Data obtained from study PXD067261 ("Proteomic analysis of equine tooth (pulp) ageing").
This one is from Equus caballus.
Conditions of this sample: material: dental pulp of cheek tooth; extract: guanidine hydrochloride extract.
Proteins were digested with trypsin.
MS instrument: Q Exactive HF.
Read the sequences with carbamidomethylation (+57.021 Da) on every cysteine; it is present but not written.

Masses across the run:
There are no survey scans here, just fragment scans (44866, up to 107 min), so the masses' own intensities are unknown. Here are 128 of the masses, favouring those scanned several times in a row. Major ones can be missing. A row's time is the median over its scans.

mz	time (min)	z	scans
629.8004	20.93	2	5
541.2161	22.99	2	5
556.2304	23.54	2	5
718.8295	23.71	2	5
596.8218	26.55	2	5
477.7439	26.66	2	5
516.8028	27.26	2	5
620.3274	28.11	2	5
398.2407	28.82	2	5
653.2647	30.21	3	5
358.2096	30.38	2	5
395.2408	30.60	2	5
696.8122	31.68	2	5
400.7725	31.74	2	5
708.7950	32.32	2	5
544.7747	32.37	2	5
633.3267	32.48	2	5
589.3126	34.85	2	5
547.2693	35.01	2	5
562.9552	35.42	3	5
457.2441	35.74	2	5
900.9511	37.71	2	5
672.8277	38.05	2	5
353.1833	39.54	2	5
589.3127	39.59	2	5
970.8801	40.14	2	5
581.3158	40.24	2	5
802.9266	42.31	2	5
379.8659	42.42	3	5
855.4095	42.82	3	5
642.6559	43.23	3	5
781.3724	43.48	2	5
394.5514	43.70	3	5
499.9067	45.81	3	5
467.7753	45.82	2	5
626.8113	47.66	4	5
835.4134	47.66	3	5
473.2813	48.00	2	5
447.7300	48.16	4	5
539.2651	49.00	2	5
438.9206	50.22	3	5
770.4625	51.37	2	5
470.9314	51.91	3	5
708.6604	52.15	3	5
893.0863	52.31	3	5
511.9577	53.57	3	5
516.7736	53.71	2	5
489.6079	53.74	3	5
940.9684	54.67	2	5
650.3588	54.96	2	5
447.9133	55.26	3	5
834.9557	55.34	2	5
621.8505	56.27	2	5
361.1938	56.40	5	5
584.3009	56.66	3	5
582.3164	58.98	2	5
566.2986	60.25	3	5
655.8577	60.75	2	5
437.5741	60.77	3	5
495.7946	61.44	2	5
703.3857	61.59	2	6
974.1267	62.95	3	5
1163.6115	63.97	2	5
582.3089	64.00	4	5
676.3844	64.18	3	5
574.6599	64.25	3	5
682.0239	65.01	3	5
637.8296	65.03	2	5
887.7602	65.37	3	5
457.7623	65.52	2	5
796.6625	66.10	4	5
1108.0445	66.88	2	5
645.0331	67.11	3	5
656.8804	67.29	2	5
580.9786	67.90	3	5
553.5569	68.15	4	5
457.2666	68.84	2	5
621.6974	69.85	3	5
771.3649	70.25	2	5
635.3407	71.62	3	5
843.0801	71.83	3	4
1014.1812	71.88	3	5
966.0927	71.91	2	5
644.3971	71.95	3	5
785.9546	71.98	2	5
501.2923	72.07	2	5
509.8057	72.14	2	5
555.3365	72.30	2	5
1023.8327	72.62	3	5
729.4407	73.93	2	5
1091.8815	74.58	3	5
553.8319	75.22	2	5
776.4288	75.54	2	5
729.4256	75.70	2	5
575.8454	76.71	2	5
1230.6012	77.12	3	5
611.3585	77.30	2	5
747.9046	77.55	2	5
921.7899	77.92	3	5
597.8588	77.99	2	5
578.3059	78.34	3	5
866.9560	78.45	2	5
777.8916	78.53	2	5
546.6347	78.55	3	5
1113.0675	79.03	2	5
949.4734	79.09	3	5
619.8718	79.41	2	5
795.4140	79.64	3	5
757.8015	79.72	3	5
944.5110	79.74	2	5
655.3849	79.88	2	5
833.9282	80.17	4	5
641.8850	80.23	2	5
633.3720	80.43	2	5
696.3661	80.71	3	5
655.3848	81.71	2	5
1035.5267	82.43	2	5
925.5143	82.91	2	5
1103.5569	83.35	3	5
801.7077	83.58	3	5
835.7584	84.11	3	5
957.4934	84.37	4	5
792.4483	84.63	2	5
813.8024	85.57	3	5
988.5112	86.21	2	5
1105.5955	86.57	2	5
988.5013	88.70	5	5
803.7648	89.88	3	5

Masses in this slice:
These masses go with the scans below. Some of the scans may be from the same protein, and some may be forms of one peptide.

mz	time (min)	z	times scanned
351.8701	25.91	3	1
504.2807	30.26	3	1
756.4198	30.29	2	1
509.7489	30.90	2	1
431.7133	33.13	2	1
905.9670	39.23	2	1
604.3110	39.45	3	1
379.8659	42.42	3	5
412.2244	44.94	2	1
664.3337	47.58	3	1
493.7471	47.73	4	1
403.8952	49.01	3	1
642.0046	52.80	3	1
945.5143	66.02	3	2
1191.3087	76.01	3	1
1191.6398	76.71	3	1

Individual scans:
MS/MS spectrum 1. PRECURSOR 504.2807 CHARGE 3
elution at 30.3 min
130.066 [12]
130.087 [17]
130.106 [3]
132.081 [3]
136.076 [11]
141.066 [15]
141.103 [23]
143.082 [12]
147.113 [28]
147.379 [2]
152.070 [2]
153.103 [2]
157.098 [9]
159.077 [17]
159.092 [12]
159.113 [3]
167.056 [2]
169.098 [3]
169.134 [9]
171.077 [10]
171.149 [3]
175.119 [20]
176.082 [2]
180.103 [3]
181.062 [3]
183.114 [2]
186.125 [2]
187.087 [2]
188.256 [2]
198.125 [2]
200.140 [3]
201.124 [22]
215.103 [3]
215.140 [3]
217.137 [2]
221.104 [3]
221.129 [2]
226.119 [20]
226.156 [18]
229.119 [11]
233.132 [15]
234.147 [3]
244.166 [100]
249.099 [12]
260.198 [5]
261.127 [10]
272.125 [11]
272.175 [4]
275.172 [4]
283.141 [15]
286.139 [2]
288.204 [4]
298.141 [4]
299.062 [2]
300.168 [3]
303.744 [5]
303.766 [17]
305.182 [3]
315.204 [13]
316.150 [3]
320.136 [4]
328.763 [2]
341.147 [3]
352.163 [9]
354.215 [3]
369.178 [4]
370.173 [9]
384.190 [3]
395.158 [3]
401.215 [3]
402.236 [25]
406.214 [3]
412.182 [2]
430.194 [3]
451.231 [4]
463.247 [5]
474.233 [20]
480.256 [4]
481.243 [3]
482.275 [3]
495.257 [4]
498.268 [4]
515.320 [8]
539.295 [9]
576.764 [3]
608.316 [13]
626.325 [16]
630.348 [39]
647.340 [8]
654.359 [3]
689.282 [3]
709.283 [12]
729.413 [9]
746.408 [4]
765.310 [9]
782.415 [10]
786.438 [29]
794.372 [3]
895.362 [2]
Peak annotations:
147.11,y1 +K
244.17,y2 +P
315.20,y3 +A
402.24,y4 +S
515.32,y5 +I
630.35,y6 +D
729.41,y7 +V
786.44,y8 +G
354.22,b4
482.28,b5 +Q
539.30,b6 +G
626.33,b7 +S
782.42,b9 +VG
130.09,y1-NH3
226.16,y2-H2O
169.10,b4-NH3^2
608.32,b7-H2O
272.13,GVD internal
283.14,PQG internal
298.14,DIS-H2O internal
316.15,DIS internal
370.17,PQGS internal
Candidate peptides: {"GAKPQGSVGVDISAPK": "99%"}

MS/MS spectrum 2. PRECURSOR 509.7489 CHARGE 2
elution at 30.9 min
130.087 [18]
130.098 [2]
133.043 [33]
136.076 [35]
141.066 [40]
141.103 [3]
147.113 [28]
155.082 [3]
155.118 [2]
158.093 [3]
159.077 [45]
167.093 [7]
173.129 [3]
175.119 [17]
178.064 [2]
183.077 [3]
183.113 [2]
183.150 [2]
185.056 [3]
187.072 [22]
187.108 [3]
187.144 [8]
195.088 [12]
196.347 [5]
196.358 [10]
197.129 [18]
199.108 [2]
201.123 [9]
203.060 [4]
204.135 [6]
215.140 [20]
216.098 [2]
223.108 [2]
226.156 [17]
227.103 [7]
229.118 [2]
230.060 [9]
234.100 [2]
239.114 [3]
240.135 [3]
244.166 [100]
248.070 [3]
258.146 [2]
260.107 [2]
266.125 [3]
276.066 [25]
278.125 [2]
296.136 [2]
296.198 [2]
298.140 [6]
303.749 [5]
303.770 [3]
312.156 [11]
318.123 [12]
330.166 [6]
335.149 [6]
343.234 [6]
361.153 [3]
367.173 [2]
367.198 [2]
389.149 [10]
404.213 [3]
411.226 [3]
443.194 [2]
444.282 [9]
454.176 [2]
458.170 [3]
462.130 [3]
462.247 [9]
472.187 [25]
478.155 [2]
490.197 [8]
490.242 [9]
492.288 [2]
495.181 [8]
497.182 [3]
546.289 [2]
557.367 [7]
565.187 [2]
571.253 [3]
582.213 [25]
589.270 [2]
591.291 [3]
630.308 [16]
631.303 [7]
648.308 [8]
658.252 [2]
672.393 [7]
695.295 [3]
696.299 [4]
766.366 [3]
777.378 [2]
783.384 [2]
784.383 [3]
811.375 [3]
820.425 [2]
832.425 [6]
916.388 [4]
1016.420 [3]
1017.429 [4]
Peak annotations:
147.11,y1 +K
244.17,y2 +P
343.23,y3 +V
444.28,y4 +T
557.37,y5 +I
672.39,y6 +D
832.43,y7 +C
187.07,b2 +GE
462.13,b4 +CD
130.09,y1-NH3
226.16,y2-H2O
658.25,b6-H2O
159.08,a2
312.16,DIT-H2O internal
330.17,DIT internal
389.15,CDI internal
490.20,CDIT internal
133.04,immonium C(cam)
Candidate peptides: {"GECDITVPK": "99%"}

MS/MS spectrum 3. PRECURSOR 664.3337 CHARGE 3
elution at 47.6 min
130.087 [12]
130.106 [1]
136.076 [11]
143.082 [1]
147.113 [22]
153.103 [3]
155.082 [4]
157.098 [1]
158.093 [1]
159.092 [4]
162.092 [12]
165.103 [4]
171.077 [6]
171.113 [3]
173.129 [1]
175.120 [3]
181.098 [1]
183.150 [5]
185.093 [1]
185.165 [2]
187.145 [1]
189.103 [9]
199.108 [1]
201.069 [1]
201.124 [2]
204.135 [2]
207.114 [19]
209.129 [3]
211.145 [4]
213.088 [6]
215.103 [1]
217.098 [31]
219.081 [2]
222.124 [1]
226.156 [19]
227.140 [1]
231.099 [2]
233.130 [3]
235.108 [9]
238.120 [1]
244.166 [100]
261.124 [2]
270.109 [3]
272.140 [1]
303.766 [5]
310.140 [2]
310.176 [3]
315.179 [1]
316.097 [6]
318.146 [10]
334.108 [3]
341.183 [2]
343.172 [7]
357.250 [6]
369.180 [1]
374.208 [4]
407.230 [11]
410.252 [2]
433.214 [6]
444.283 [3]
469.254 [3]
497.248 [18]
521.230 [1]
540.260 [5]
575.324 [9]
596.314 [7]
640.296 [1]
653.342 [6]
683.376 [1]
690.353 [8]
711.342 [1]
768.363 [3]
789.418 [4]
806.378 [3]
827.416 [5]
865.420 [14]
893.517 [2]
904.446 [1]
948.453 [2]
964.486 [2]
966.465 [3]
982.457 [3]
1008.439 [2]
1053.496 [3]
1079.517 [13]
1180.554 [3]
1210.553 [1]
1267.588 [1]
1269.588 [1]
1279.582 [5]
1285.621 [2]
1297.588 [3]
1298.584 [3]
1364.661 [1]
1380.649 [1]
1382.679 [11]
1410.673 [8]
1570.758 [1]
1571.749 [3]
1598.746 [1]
Peak annotations:
147.11,y1 +K
244.17,y2 +P
357.25,y3 +L
444.28,y4 +S
575.32,y5 +M
690.35,y6 +D
789.42,y7 +V
904.45,y8 +D
827.42,y16^2
235.11,b2 +FS
433.21,b4 +TP
130.09,y1-NH3
226.16,y2-H2O
227.14,y2-NH3
1382.68,y13-H2O
217.10,b2-H2O
318.15,b3-H2O
207.11,a2
155.08,PG internal
157.10,GV internal
171.11,TP-CO internal
173.13,SL-CO internal
181.10,TP-H2O internal
183.15,LP-CO internal
185.09,PD-CO internal
199.11,TP internal
201.07,MS-H2O internal
201.12,SL internal
211.15,LP internal
213.09,PD internal
215.10,DV internal
219.08,MS internal
270.11,GPD internal
316.10,DMS-H2O internal
334.11,DMS internal
343.17,RGE internal
369.18,GPDV internal
410.25,PGVR internal
596.31,PGVRGE internal
Candidate peptides: {"FSTPGVRGEGPDVDMSLPK picked at isotope +2": "99%"}

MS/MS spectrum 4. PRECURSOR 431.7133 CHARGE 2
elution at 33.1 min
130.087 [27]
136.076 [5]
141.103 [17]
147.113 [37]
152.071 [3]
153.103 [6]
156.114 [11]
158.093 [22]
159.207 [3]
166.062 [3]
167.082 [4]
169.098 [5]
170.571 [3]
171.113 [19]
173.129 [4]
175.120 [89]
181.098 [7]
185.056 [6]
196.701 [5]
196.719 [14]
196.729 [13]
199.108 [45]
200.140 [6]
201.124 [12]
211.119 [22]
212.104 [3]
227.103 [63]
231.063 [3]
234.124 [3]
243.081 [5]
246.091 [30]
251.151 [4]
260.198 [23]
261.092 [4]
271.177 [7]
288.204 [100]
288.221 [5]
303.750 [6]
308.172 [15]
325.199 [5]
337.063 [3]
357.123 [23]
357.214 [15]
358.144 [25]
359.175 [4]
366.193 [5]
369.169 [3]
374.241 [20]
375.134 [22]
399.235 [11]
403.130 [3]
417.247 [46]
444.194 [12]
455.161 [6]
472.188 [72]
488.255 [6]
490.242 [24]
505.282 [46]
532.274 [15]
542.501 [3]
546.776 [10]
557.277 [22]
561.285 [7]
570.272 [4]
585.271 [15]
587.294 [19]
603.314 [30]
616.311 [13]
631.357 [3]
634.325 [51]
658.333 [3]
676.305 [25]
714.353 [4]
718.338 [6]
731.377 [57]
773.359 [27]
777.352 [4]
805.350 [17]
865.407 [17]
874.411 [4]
Peak annotations:
147.11,y1 +K
260.20,y2 +L
374.24,y3 +N
505.28,y4 +M
634.33,y5 +E
731.38,y6 +P
366.19,y6^2
358.14,b3 +MPE
130.09,y1-NH3
357.21,y3-NH3
488.26,y4-NH3
616.31,y5-H2O
714.35,y6-NH3
357.12,EMN-H2O internal
359.18,MNL internal
375.13,EMN internal
472.19,PEMN internal
585.27,PEMNL internal
Candidate peptides: {"MPEMNLK": "50%", "MPEMNIK": "50%"}
The sequence fits with Ile and with Leu.
Further peaks fit a co-eluting peptide: TPARFDADELR/3 at m/z 430.89, with y1 175.12, b2 199.11, y2 288.20, y3 417.25, y4 532.27, y5 603.31, y6 718.34, y7 865.41, b8 874.41

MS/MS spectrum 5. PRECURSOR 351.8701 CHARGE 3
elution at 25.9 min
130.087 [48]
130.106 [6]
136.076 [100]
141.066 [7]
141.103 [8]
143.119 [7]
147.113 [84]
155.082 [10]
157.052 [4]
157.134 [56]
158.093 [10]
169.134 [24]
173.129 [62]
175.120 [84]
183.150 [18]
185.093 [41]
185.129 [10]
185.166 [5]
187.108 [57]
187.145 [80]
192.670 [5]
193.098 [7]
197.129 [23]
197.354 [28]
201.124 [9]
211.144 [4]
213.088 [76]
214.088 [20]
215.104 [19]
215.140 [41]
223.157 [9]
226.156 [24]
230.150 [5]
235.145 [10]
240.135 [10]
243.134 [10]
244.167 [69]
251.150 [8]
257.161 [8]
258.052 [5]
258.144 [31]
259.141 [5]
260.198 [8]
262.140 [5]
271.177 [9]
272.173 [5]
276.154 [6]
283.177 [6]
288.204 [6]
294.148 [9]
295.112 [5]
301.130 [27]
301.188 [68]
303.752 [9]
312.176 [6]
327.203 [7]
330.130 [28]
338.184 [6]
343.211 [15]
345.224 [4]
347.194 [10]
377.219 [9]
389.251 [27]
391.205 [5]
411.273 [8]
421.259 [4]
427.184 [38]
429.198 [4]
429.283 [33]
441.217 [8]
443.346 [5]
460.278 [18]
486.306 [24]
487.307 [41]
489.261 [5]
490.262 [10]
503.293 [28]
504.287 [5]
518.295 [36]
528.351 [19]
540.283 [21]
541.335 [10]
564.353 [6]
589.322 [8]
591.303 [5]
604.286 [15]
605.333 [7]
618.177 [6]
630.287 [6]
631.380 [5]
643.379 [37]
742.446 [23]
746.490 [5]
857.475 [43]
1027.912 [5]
Peak annotations:
147.11,y1 +K
244.17,y2 +P
301.19,y3 +G
429.28,y4 +K
528.35,y5 +V
643.38,y6 +D
742.45,y7 +V
857.48,y8 +D
197.13,b2 +VP
130.09,y1-NH3
226.16,y2-H2O
283.18,y3-H2O
411.27,y4-H2O
294.15,b3-H2O
169.13,a2
330.13,DVD internal
427.18,PDVD internal
429.20,DVDV internal
Candidate peptides: {"VPDVDVKGPK": "99%"}

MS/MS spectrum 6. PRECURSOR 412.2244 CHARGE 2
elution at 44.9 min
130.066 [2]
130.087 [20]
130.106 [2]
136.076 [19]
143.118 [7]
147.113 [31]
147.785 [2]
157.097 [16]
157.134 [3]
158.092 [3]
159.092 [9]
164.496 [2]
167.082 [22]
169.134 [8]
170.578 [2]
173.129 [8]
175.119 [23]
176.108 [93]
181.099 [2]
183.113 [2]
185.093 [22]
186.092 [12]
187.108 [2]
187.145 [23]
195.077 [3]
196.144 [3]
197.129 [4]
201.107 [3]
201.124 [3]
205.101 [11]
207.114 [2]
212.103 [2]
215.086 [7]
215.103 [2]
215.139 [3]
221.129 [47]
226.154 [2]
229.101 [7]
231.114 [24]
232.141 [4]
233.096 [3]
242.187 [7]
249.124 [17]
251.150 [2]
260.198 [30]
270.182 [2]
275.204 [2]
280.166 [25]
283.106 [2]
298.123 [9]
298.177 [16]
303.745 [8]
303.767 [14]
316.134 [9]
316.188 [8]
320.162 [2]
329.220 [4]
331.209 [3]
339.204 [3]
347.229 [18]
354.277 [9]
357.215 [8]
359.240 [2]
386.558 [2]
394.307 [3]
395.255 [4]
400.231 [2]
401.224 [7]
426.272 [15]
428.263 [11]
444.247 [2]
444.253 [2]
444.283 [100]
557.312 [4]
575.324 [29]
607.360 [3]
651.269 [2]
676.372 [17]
Peak annotations:
147.11,y1 +K
260.20,y2 +L
347.23,y3 +S
444.28,y4 +P
575.32,y5 +M
676.37,y6 +T
249.12,b2 +FT
130.09,y1-NH3
242.19,y2-H2O
329.22,y3-H2O
426.27,y4-H2O
557.31,y5-H2O
231.11,b2-H2O
221.13,a2
157.10,PS-CO internal
167.08,PS-H2O internal
173.13,SL-CO internal
183.11,SL-H2O internal
185.09,PS internal
201.11,MP-CO internal
201.12,SL internal
205.10,TM-CO internal
215.09,TM-H2O internal
229.10,MP internal
233.10,TM internal
280.17,PSL-H2O internal
298.12,MPS-H2O internal
298.18,PSL internal
316.13,MPS internal
Candidate peptides: {"FTMPSLK": "99%"}

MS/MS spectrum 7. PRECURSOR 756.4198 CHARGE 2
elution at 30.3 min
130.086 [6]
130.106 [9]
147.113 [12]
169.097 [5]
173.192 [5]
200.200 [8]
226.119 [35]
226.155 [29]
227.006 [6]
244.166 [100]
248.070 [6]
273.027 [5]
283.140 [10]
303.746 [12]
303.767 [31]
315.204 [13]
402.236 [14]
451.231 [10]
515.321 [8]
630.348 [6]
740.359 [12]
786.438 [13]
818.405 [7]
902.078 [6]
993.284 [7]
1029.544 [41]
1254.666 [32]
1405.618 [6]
Peak annotations:
147.11,y1 +K
244.17,y2 +P
315.20,y3 +A
402.24,y4 +S
515.32,y5 +I
630.35,y6 +D
786.44,y8 +GV
1254.67,y13
130.09,y1-NH3
226.16,y2-H2O
169.10,AP internal
226.12,PQ internal
283.14,PQG internal
Candidate peptides: {"GAKPQGSVGVDISAPK picked at isotope +1": "99%"}

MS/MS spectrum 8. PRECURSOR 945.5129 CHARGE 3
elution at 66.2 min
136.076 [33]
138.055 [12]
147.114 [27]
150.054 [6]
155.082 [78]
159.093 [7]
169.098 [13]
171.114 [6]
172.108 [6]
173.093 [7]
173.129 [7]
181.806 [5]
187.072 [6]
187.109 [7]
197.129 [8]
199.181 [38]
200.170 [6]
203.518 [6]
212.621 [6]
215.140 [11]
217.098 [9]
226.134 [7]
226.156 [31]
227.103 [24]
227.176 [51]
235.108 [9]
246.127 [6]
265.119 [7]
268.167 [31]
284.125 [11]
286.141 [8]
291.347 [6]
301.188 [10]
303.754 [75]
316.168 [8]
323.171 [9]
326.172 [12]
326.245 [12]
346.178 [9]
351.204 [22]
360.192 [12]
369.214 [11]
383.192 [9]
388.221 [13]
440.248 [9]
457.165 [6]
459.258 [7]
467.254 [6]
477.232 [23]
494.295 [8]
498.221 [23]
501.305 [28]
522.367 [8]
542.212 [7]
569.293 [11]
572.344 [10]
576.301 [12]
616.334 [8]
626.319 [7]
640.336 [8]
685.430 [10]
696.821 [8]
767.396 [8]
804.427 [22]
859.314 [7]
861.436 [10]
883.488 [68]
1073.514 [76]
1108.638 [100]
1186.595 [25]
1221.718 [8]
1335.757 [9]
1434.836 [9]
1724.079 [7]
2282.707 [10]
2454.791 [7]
Peak annotations:
147.11,y1 +K
301.19,y3 +GP
388.22,y4 +S
501.31,y5 +I
616.33,y6 +D
883.49,y9 +PAV
1108.64,y11 +PK
1221.72,y12 +L
1335.76,y13 +N
1434.84,y14 +V
235.11,b2 +FS
226.16,y2-H2O
217.10,b2-H2O
316.17,b3-H2O
268.17,PGL internal
284.13,EGP internal
286.14,AVD internal
326.17,PEV internal
369.21,PGLT internal
383.19,GPEV internal
440.25,PGLTA internal
569.29,PGLTAE internal
Candidate peptides: {"FSVPGLTAEGPEVDVNLPKPAVDISGPK picked at isotope +1": "90%"}

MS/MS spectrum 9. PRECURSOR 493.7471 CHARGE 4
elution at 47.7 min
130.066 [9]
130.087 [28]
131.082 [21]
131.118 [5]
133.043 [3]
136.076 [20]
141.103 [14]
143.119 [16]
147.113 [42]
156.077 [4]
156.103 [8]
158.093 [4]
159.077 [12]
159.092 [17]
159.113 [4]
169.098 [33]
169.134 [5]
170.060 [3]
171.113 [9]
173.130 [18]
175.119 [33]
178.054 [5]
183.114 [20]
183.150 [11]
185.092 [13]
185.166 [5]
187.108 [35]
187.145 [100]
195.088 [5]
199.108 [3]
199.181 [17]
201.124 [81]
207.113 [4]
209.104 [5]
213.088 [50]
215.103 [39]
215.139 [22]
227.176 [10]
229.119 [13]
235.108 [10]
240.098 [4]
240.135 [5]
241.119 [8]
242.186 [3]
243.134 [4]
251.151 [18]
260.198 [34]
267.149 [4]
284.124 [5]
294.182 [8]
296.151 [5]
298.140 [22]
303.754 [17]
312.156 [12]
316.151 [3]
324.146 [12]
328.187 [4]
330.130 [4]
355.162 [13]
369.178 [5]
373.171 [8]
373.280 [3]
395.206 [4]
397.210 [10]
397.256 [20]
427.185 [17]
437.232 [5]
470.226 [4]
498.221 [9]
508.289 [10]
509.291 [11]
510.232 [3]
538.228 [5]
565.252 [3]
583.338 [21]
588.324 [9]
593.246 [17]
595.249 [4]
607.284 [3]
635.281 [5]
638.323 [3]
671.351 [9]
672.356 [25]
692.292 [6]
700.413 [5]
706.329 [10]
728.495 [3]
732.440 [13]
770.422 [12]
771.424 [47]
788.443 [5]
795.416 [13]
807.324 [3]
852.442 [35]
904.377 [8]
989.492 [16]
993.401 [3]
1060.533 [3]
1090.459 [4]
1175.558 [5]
Peak annotations:
147.11,y1 +K
260.20,y2 +L
397.26,y3 +H
583.34,y4 +W
795.42,y6 +PD
852.44,y7 +G
989.49,y8 +H
1060.53,y9 +A
1175.56,y10 +D
215.10,b2 +VD
328.19,b3 +I
130.09,y1-NH3
242.19,y2-H2O
397.21,b4-H2O
187.11,a2
284.12,APD internal
298.14,DIS-H2O internal
312.16,PDV internal
316.15,DIS internal
330.13,DVD internal
427.19,PDVD internal
437.23,WHL internal
498.22,PDVDA internal
635.28,PDVDAH internal
159.09,immonium W
Candidate peptides: {"VDISAPDVDAHGPDWHLK": "99%"}

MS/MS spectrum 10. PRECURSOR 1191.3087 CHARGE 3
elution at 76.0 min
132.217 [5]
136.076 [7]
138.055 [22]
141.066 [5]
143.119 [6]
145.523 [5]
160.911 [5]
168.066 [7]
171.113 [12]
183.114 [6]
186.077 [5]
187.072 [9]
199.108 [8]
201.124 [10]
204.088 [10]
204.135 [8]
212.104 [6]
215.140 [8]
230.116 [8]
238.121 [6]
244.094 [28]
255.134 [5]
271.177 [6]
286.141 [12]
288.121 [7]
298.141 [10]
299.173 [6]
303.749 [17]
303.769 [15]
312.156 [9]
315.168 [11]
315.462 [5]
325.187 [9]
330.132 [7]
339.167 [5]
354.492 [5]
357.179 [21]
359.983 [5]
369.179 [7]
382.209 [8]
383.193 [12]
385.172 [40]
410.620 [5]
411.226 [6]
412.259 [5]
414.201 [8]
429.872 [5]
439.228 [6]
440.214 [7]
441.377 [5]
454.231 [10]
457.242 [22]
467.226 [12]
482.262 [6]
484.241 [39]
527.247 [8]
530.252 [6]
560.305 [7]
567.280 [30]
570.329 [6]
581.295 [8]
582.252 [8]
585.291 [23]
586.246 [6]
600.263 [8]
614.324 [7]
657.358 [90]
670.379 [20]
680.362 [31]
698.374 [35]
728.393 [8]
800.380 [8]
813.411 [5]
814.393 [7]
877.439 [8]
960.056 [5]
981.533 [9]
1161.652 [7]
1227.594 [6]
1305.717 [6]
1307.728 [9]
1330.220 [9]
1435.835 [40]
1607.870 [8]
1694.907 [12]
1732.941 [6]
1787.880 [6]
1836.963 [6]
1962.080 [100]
Peak annotations:
204.14,y2 +GK
560.31,y6
657.36,y7 +P
728.39,y8 +A
1435.84,y14
1607.87,y16 +GD
1694.91,y17 +S
1962.08,y20 +PGI
981.53,y20^2
1330.22,y27^2
187.07,b2 +GE
244.09,b3 +G
600.26,b7
800.38,b9 +VT
315.17,y3-H2O
1305.72,y13-NH3
467.23,b6-H2O
582.25,b7-H2O
212.10,PGG internal
286.14,GID internal
288.12,TGE internal
299.17,GAGI internal
325.19,VAPG internal
357.18,AGID internal
385.17,PTGE internal
454.23,PGGLE internal
484.24,PTGEV internal
527.25,PGISGD internal
585.29,PTGEVT internal
Candidate peptides: {"GEGAGIDVTLPTGEVTLPGISGDIRLPEVAPGGLEGK": "90%"}

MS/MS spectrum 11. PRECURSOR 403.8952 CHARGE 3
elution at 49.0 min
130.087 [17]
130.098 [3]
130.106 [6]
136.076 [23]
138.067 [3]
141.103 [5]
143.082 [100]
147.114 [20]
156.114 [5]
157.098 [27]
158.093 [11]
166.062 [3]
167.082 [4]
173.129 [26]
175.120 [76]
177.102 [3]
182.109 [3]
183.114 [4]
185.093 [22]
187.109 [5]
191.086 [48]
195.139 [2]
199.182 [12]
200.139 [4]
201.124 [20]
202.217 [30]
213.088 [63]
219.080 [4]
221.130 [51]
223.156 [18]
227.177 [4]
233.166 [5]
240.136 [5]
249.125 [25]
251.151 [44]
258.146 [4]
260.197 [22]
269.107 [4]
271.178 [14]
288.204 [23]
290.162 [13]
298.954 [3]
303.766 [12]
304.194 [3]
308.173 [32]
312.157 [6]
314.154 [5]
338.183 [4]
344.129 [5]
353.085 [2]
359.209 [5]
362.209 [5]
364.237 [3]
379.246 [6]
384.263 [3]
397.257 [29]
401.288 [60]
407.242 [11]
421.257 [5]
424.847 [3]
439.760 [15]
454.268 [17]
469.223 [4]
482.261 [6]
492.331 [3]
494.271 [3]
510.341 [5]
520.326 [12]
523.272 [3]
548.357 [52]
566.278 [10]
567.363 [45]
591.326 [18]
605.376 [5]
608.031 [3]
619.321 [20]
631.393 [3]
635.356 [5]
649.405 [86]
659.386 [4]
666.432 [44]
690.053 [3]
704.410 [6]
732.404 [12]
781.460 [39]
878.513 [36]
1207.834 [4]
Peak annotations:
147.11,y1 +K
260.20,y2 +L
397.26,y3 +H
510.34,y4 +L
567.36,y5 +G
666.43,y6 +V
781.46,y7 +D
878.51,y8 +P
439.76,y8^2
201.12,b2 +IS
130.09,y1-NH3
379.25,y3-H2O
492.33,y4-H2O
649.41,y6-NH3
183.11,b2-H2O
314.15,b3-H2O
173.13,a2
308.17,GLH internal
312.16,PDV internal
344.13,MPD internal
364.24,LHL internal
407.24,VGLH internal
421.26,GLHL internal
482.26,PDVGL internal
619.32,PDVGLH internal
Candidate peptides: {"ISMPDVGLHLK": "99%"}

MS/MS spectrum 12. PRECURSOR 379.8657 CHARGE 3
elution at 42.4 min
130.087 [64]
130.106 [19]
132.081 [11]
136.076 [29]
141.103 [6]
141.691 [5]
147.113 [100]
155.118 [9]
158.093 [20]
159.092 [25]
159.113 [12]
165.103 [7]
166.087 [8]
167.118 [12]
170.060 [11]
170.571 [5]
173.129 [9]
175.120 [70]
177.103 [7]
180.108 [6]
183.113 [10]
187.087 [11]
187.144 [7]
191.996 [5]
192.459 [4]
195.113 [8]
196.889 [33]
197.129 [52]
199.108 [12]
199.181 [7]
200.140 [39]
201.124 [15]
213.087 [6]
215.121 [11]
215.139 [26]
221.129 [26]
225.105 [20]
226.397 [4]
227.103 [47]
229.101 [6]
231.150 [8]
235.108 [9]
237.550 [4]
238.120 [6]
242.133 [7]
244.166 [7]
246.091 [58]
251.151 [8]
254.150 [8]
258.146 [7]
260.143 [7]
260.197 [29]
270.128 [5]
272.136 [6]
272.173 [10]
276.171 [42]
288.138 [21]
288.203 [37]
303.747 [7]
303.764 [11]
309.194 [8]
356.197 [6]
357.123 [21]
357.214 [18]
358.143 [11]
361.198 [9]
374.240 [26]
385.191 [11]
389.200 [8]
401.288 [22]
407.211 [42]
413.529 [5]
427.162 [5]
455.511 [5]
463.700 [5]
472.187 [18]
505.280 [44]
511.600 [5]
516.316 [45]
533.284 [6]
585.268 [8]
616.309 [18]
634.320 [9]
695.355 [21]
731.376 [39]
Peak annotations:
147.11,y1 +K
260.20,y2 +L
374.24,y3 +N
505.28,y4 +M
634.32,y5 +E
731.38,y6 +P
276.17,b2 +FK
407.21,b3 +M
130.09,y1-NH3
357.21,y3-NH3
616.31,y5-H2O
389.20,b3-H2O
358.14,MPE internal
472.19,PEMN internal
585.27,PEMNL internal
Candidate peptides: {"FKMPEMNLK": "50%", "FKMPEMNIK": "50%"}
The sequence fits with Ile and with Leu.

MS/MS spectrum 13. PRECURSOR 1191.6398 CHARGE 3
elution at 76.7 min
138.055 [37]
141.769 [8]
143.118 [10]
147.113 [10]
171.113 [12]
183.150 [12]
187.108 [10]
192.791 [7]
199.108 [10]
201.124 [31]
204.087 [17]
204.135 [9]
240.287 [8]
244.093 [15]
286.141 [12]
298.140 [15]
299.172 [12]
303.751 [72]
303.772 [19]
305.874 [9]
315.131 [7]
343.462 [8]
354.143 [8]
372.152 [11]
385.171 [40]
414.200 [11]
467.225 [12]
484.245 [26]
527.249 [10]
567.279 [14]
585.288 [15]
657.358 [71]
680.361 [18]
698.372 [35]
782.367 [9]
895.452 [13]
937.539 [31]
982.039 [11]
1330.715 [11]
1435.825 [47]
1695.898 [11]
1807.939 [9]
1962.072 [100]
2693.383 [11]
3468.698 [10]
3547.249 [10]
Peak annotations:
147.11,y1 +K
204.14,y2 +G
657.36,y7
1435.83,y14
1962.07,y20
244.09,b3 +GEG
315.13,b4 +A
372.15,b5 +G
187.11,y2-NH3
354.14,b5-H2O
467.23,b6-H2O
782.37,b9-H2O
895.45,b10-H2O
286.14,GID internal
299.17,GAGI internal
385.17,PTGE internal
484.25,PTGEV internal
527.25,PGISGD internal
585.29,PTGEVT internal
Candidate peptides: {"GEGAGIDVTLPTGEVTLPGISGDIRLPEVAPGGLEGK picked at isotope +1": "60%"}

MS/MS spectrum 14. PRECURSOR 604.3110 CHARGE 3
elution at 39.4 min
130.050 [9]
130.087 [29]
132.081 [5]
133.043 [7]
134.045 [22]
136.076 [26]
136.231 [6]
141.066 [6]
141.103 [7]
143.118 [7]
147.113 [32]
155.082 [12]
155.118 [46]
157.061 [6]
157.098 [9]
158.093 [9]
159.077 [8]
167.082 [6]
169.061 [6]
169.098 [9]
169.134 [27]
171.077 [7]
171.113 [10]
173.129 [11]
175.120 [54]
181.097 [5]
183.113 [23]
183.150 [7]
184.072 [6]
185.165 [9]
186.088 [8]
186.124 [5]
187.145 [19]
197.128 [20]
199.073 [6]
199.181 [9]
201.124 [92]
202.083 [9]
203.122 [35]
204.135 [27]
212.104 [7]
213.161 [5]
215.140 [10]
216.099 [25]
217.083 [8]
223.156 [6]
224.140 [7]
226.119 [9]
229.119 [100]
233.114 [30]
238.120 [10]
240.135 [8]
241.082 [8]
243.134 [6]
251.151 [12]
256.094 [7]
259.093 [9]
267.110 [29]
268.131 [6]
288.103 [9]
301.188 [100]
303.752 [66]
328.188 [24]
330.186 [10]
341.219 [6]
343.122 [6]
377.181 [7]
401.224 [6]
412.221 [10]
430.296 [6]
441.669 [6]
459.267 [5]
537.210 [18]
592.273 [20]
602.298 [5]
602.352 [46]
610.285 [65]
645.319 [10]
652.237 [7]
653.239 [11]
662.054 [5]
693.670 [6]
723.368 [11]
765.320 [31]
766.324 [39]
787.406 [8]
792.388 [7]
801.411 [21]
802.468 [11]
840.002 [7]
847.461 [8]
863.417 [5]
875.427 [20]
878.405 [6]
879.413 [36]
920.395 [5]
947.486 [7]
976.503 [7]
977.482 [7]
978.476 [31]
Peak annotations:
147.11,y1 +K
204.14,y2 +G
301.19,y3 +P
645.32,y6 +DTQ
801.41,y8 +GV
267.11,b2 +HE
610.29,b5 +LTE
723.37,b6 +I
130.09,y1-NH3
186.12,y2-H2O
412.22,y4-NH3
592.27,b5-H2O
792.39,b7-H2O
Candidate peptides: {"HELTEISTVGVDTQPGK": "99%"}

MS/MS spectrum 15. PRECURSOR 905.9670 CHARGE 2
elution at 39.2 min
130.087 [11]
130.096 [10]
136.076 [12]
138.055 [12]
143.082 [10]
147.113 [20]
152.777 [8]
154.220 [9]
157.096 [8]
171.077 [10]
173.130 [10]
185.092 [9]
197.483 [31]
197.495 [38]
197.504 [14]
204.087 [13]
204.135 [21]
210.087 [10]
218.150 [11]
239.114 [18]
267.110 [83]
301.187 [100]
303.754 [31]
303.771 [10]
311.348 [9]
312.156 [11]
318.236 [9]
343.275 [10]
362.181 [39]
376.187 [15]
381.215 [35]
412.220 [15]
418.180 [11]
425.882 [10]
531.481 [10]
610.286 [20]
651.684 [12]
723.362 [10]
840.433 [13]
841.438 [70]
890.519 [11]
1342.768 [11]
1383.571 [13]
The same neutral mass as scan 14, in a different charge state and at about the same time. Recurring here: scan 14's b2, b5, b6, y1, y2 and y3.
Peak annotations:
147.11,y1 +K
204.14,y2 +G
301.19,y3 +P
267.11,b2 +HE
610.29,b5 +LTE
723.36,b6 +I
130.09,y1-NH3
412.22,y4-NH3
362.18,b3-H2O
239.11,a2
Candidate peptides: {"HELTEISTVGVDTQPGK": "90%"}

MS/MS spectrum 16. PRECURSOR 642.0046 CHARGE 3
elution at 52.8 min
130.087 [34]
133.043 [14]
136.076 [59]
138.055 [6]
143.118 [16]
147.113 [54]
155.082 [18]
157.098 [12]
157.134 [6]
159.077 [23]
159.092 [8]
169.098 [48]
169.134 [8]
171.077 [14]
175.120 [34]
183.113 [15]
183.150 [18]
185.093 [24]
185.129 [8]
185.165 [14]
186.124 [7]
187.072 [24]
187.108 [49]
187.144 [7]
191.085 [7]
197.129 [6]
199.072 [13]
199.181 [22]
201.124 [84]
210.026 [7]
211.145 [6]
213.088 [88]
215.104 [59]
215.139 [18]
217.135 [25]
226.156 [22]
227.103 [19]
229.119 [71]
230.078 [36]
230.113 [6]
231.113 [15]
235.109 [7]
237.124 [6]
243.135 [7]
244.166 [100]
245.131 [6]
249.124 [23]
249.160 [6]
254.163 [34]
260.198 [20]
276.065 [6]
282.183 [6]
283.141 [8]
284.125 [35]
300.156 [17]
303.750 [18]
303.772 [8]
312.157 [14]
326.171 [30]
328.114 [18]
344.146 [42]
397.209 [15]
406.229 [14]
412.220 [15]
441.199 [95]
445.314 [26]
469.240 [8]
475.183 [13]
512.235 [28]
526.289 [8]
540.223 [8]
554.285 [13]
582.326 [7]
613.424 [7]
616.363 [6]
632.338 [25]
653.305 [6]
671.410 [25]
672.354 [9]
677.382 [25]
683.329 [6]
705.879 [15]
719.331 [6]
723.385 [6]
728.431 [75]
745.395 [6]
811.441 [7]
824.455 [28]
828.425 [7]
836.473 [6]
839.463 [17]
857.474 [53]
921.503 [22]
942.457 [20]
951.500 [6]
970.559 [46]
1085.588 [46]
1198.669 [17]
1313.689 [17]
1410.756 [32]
Peak annotations:
147.11,y1 +K
260.20,y2 +L
445.31,y4 +GK
671.41,y6 +PE
728.43,y7 +G
857.47,y8 +E
970.56,y9 +I
1085.59,y10 +D
1198.67,y11 +L
1313.69,y12 +D
1410.76,y13 +P
705.88,y13^2
215.10,b2 +VD
130.09,y1-NH3
839.46,y8-H2O
187.11,a2
284.13,DAP internal
300.16,IDA internal
326.17,PDL internal
344.15,DID internal
397.21,IDAP internal
412.22,PEGK internal
441.20,PDLD internal
554.29,PDLDI internal
683.33,PDLDIE internal
Candidate peptides: {"VDIDAPDLDIEGPEGKLK": "99%"}

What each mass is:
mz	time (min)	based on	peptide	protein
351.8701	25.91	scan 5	VPDVDVKGPK	AHNAK
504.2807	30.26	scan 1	GAKPQGSVGVDISAPK	AHNAK
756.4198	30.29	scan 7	GAKPQGSVGVDISAPK picked at isotope +1	AHNAK
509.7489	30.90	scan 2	GECDITVPK	AHNAK
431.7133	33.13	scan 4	MPEMNLK (I or L uncertain)	AHNAK
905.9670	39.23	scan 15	HELTEISTVGVDTQPGK	AHNAK
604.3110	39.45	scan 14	HELTEISTVGVDTQPGK	AHNAK
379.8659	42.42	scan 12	FKMPEMNLK (I or L uncertain)	AHNAK
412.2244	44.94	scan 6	FTMPSLK	AHNAK
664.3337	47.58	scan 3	FSTPGVRGEGPDVDMSLPK picked at isotope +2	AHNAK
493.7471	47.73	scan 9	VDISAPDVDAHGPDWHLK	AHNAK
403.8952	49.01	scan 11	ISMPDVGLHLK	AHNAK
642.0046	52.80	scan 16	VDIDAPDLDIEGPEGKLK	AHNAK
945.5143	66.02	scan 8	FSVPGLTAEGPEVDVNLPKPAVDISGPK picked at isotope +1	AHNAK
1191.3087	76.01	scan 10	GEGAGIDVTLPTGEVTLPGISGDIRLPEVAPGGLEGK	AHNAK
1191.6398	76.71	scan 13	GEGAGIDVTLPTGEVTLPGISGDIRLPEVAPGGLEGK picked at isotope +1 (uncertain)	AHNAK, if the peptide is right

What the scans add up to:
- Scans 1, 2, 3, 4, 5, 6, 7, 8, 9, 10, 11, 12, 14, 15 and 16: 13 peptides of AHNAK nucleoprotein (AHNAK, A0A3Q2HJF2). These scans cover residues 188-204, 388-403, 446-482, 636-654, 713-721, 757-784, 806-814, 1006-1012, 1098-1107, 1364-1381, 1451-1461 and 1748-1765 of its 5885 residues. Scan 13 may belong here too.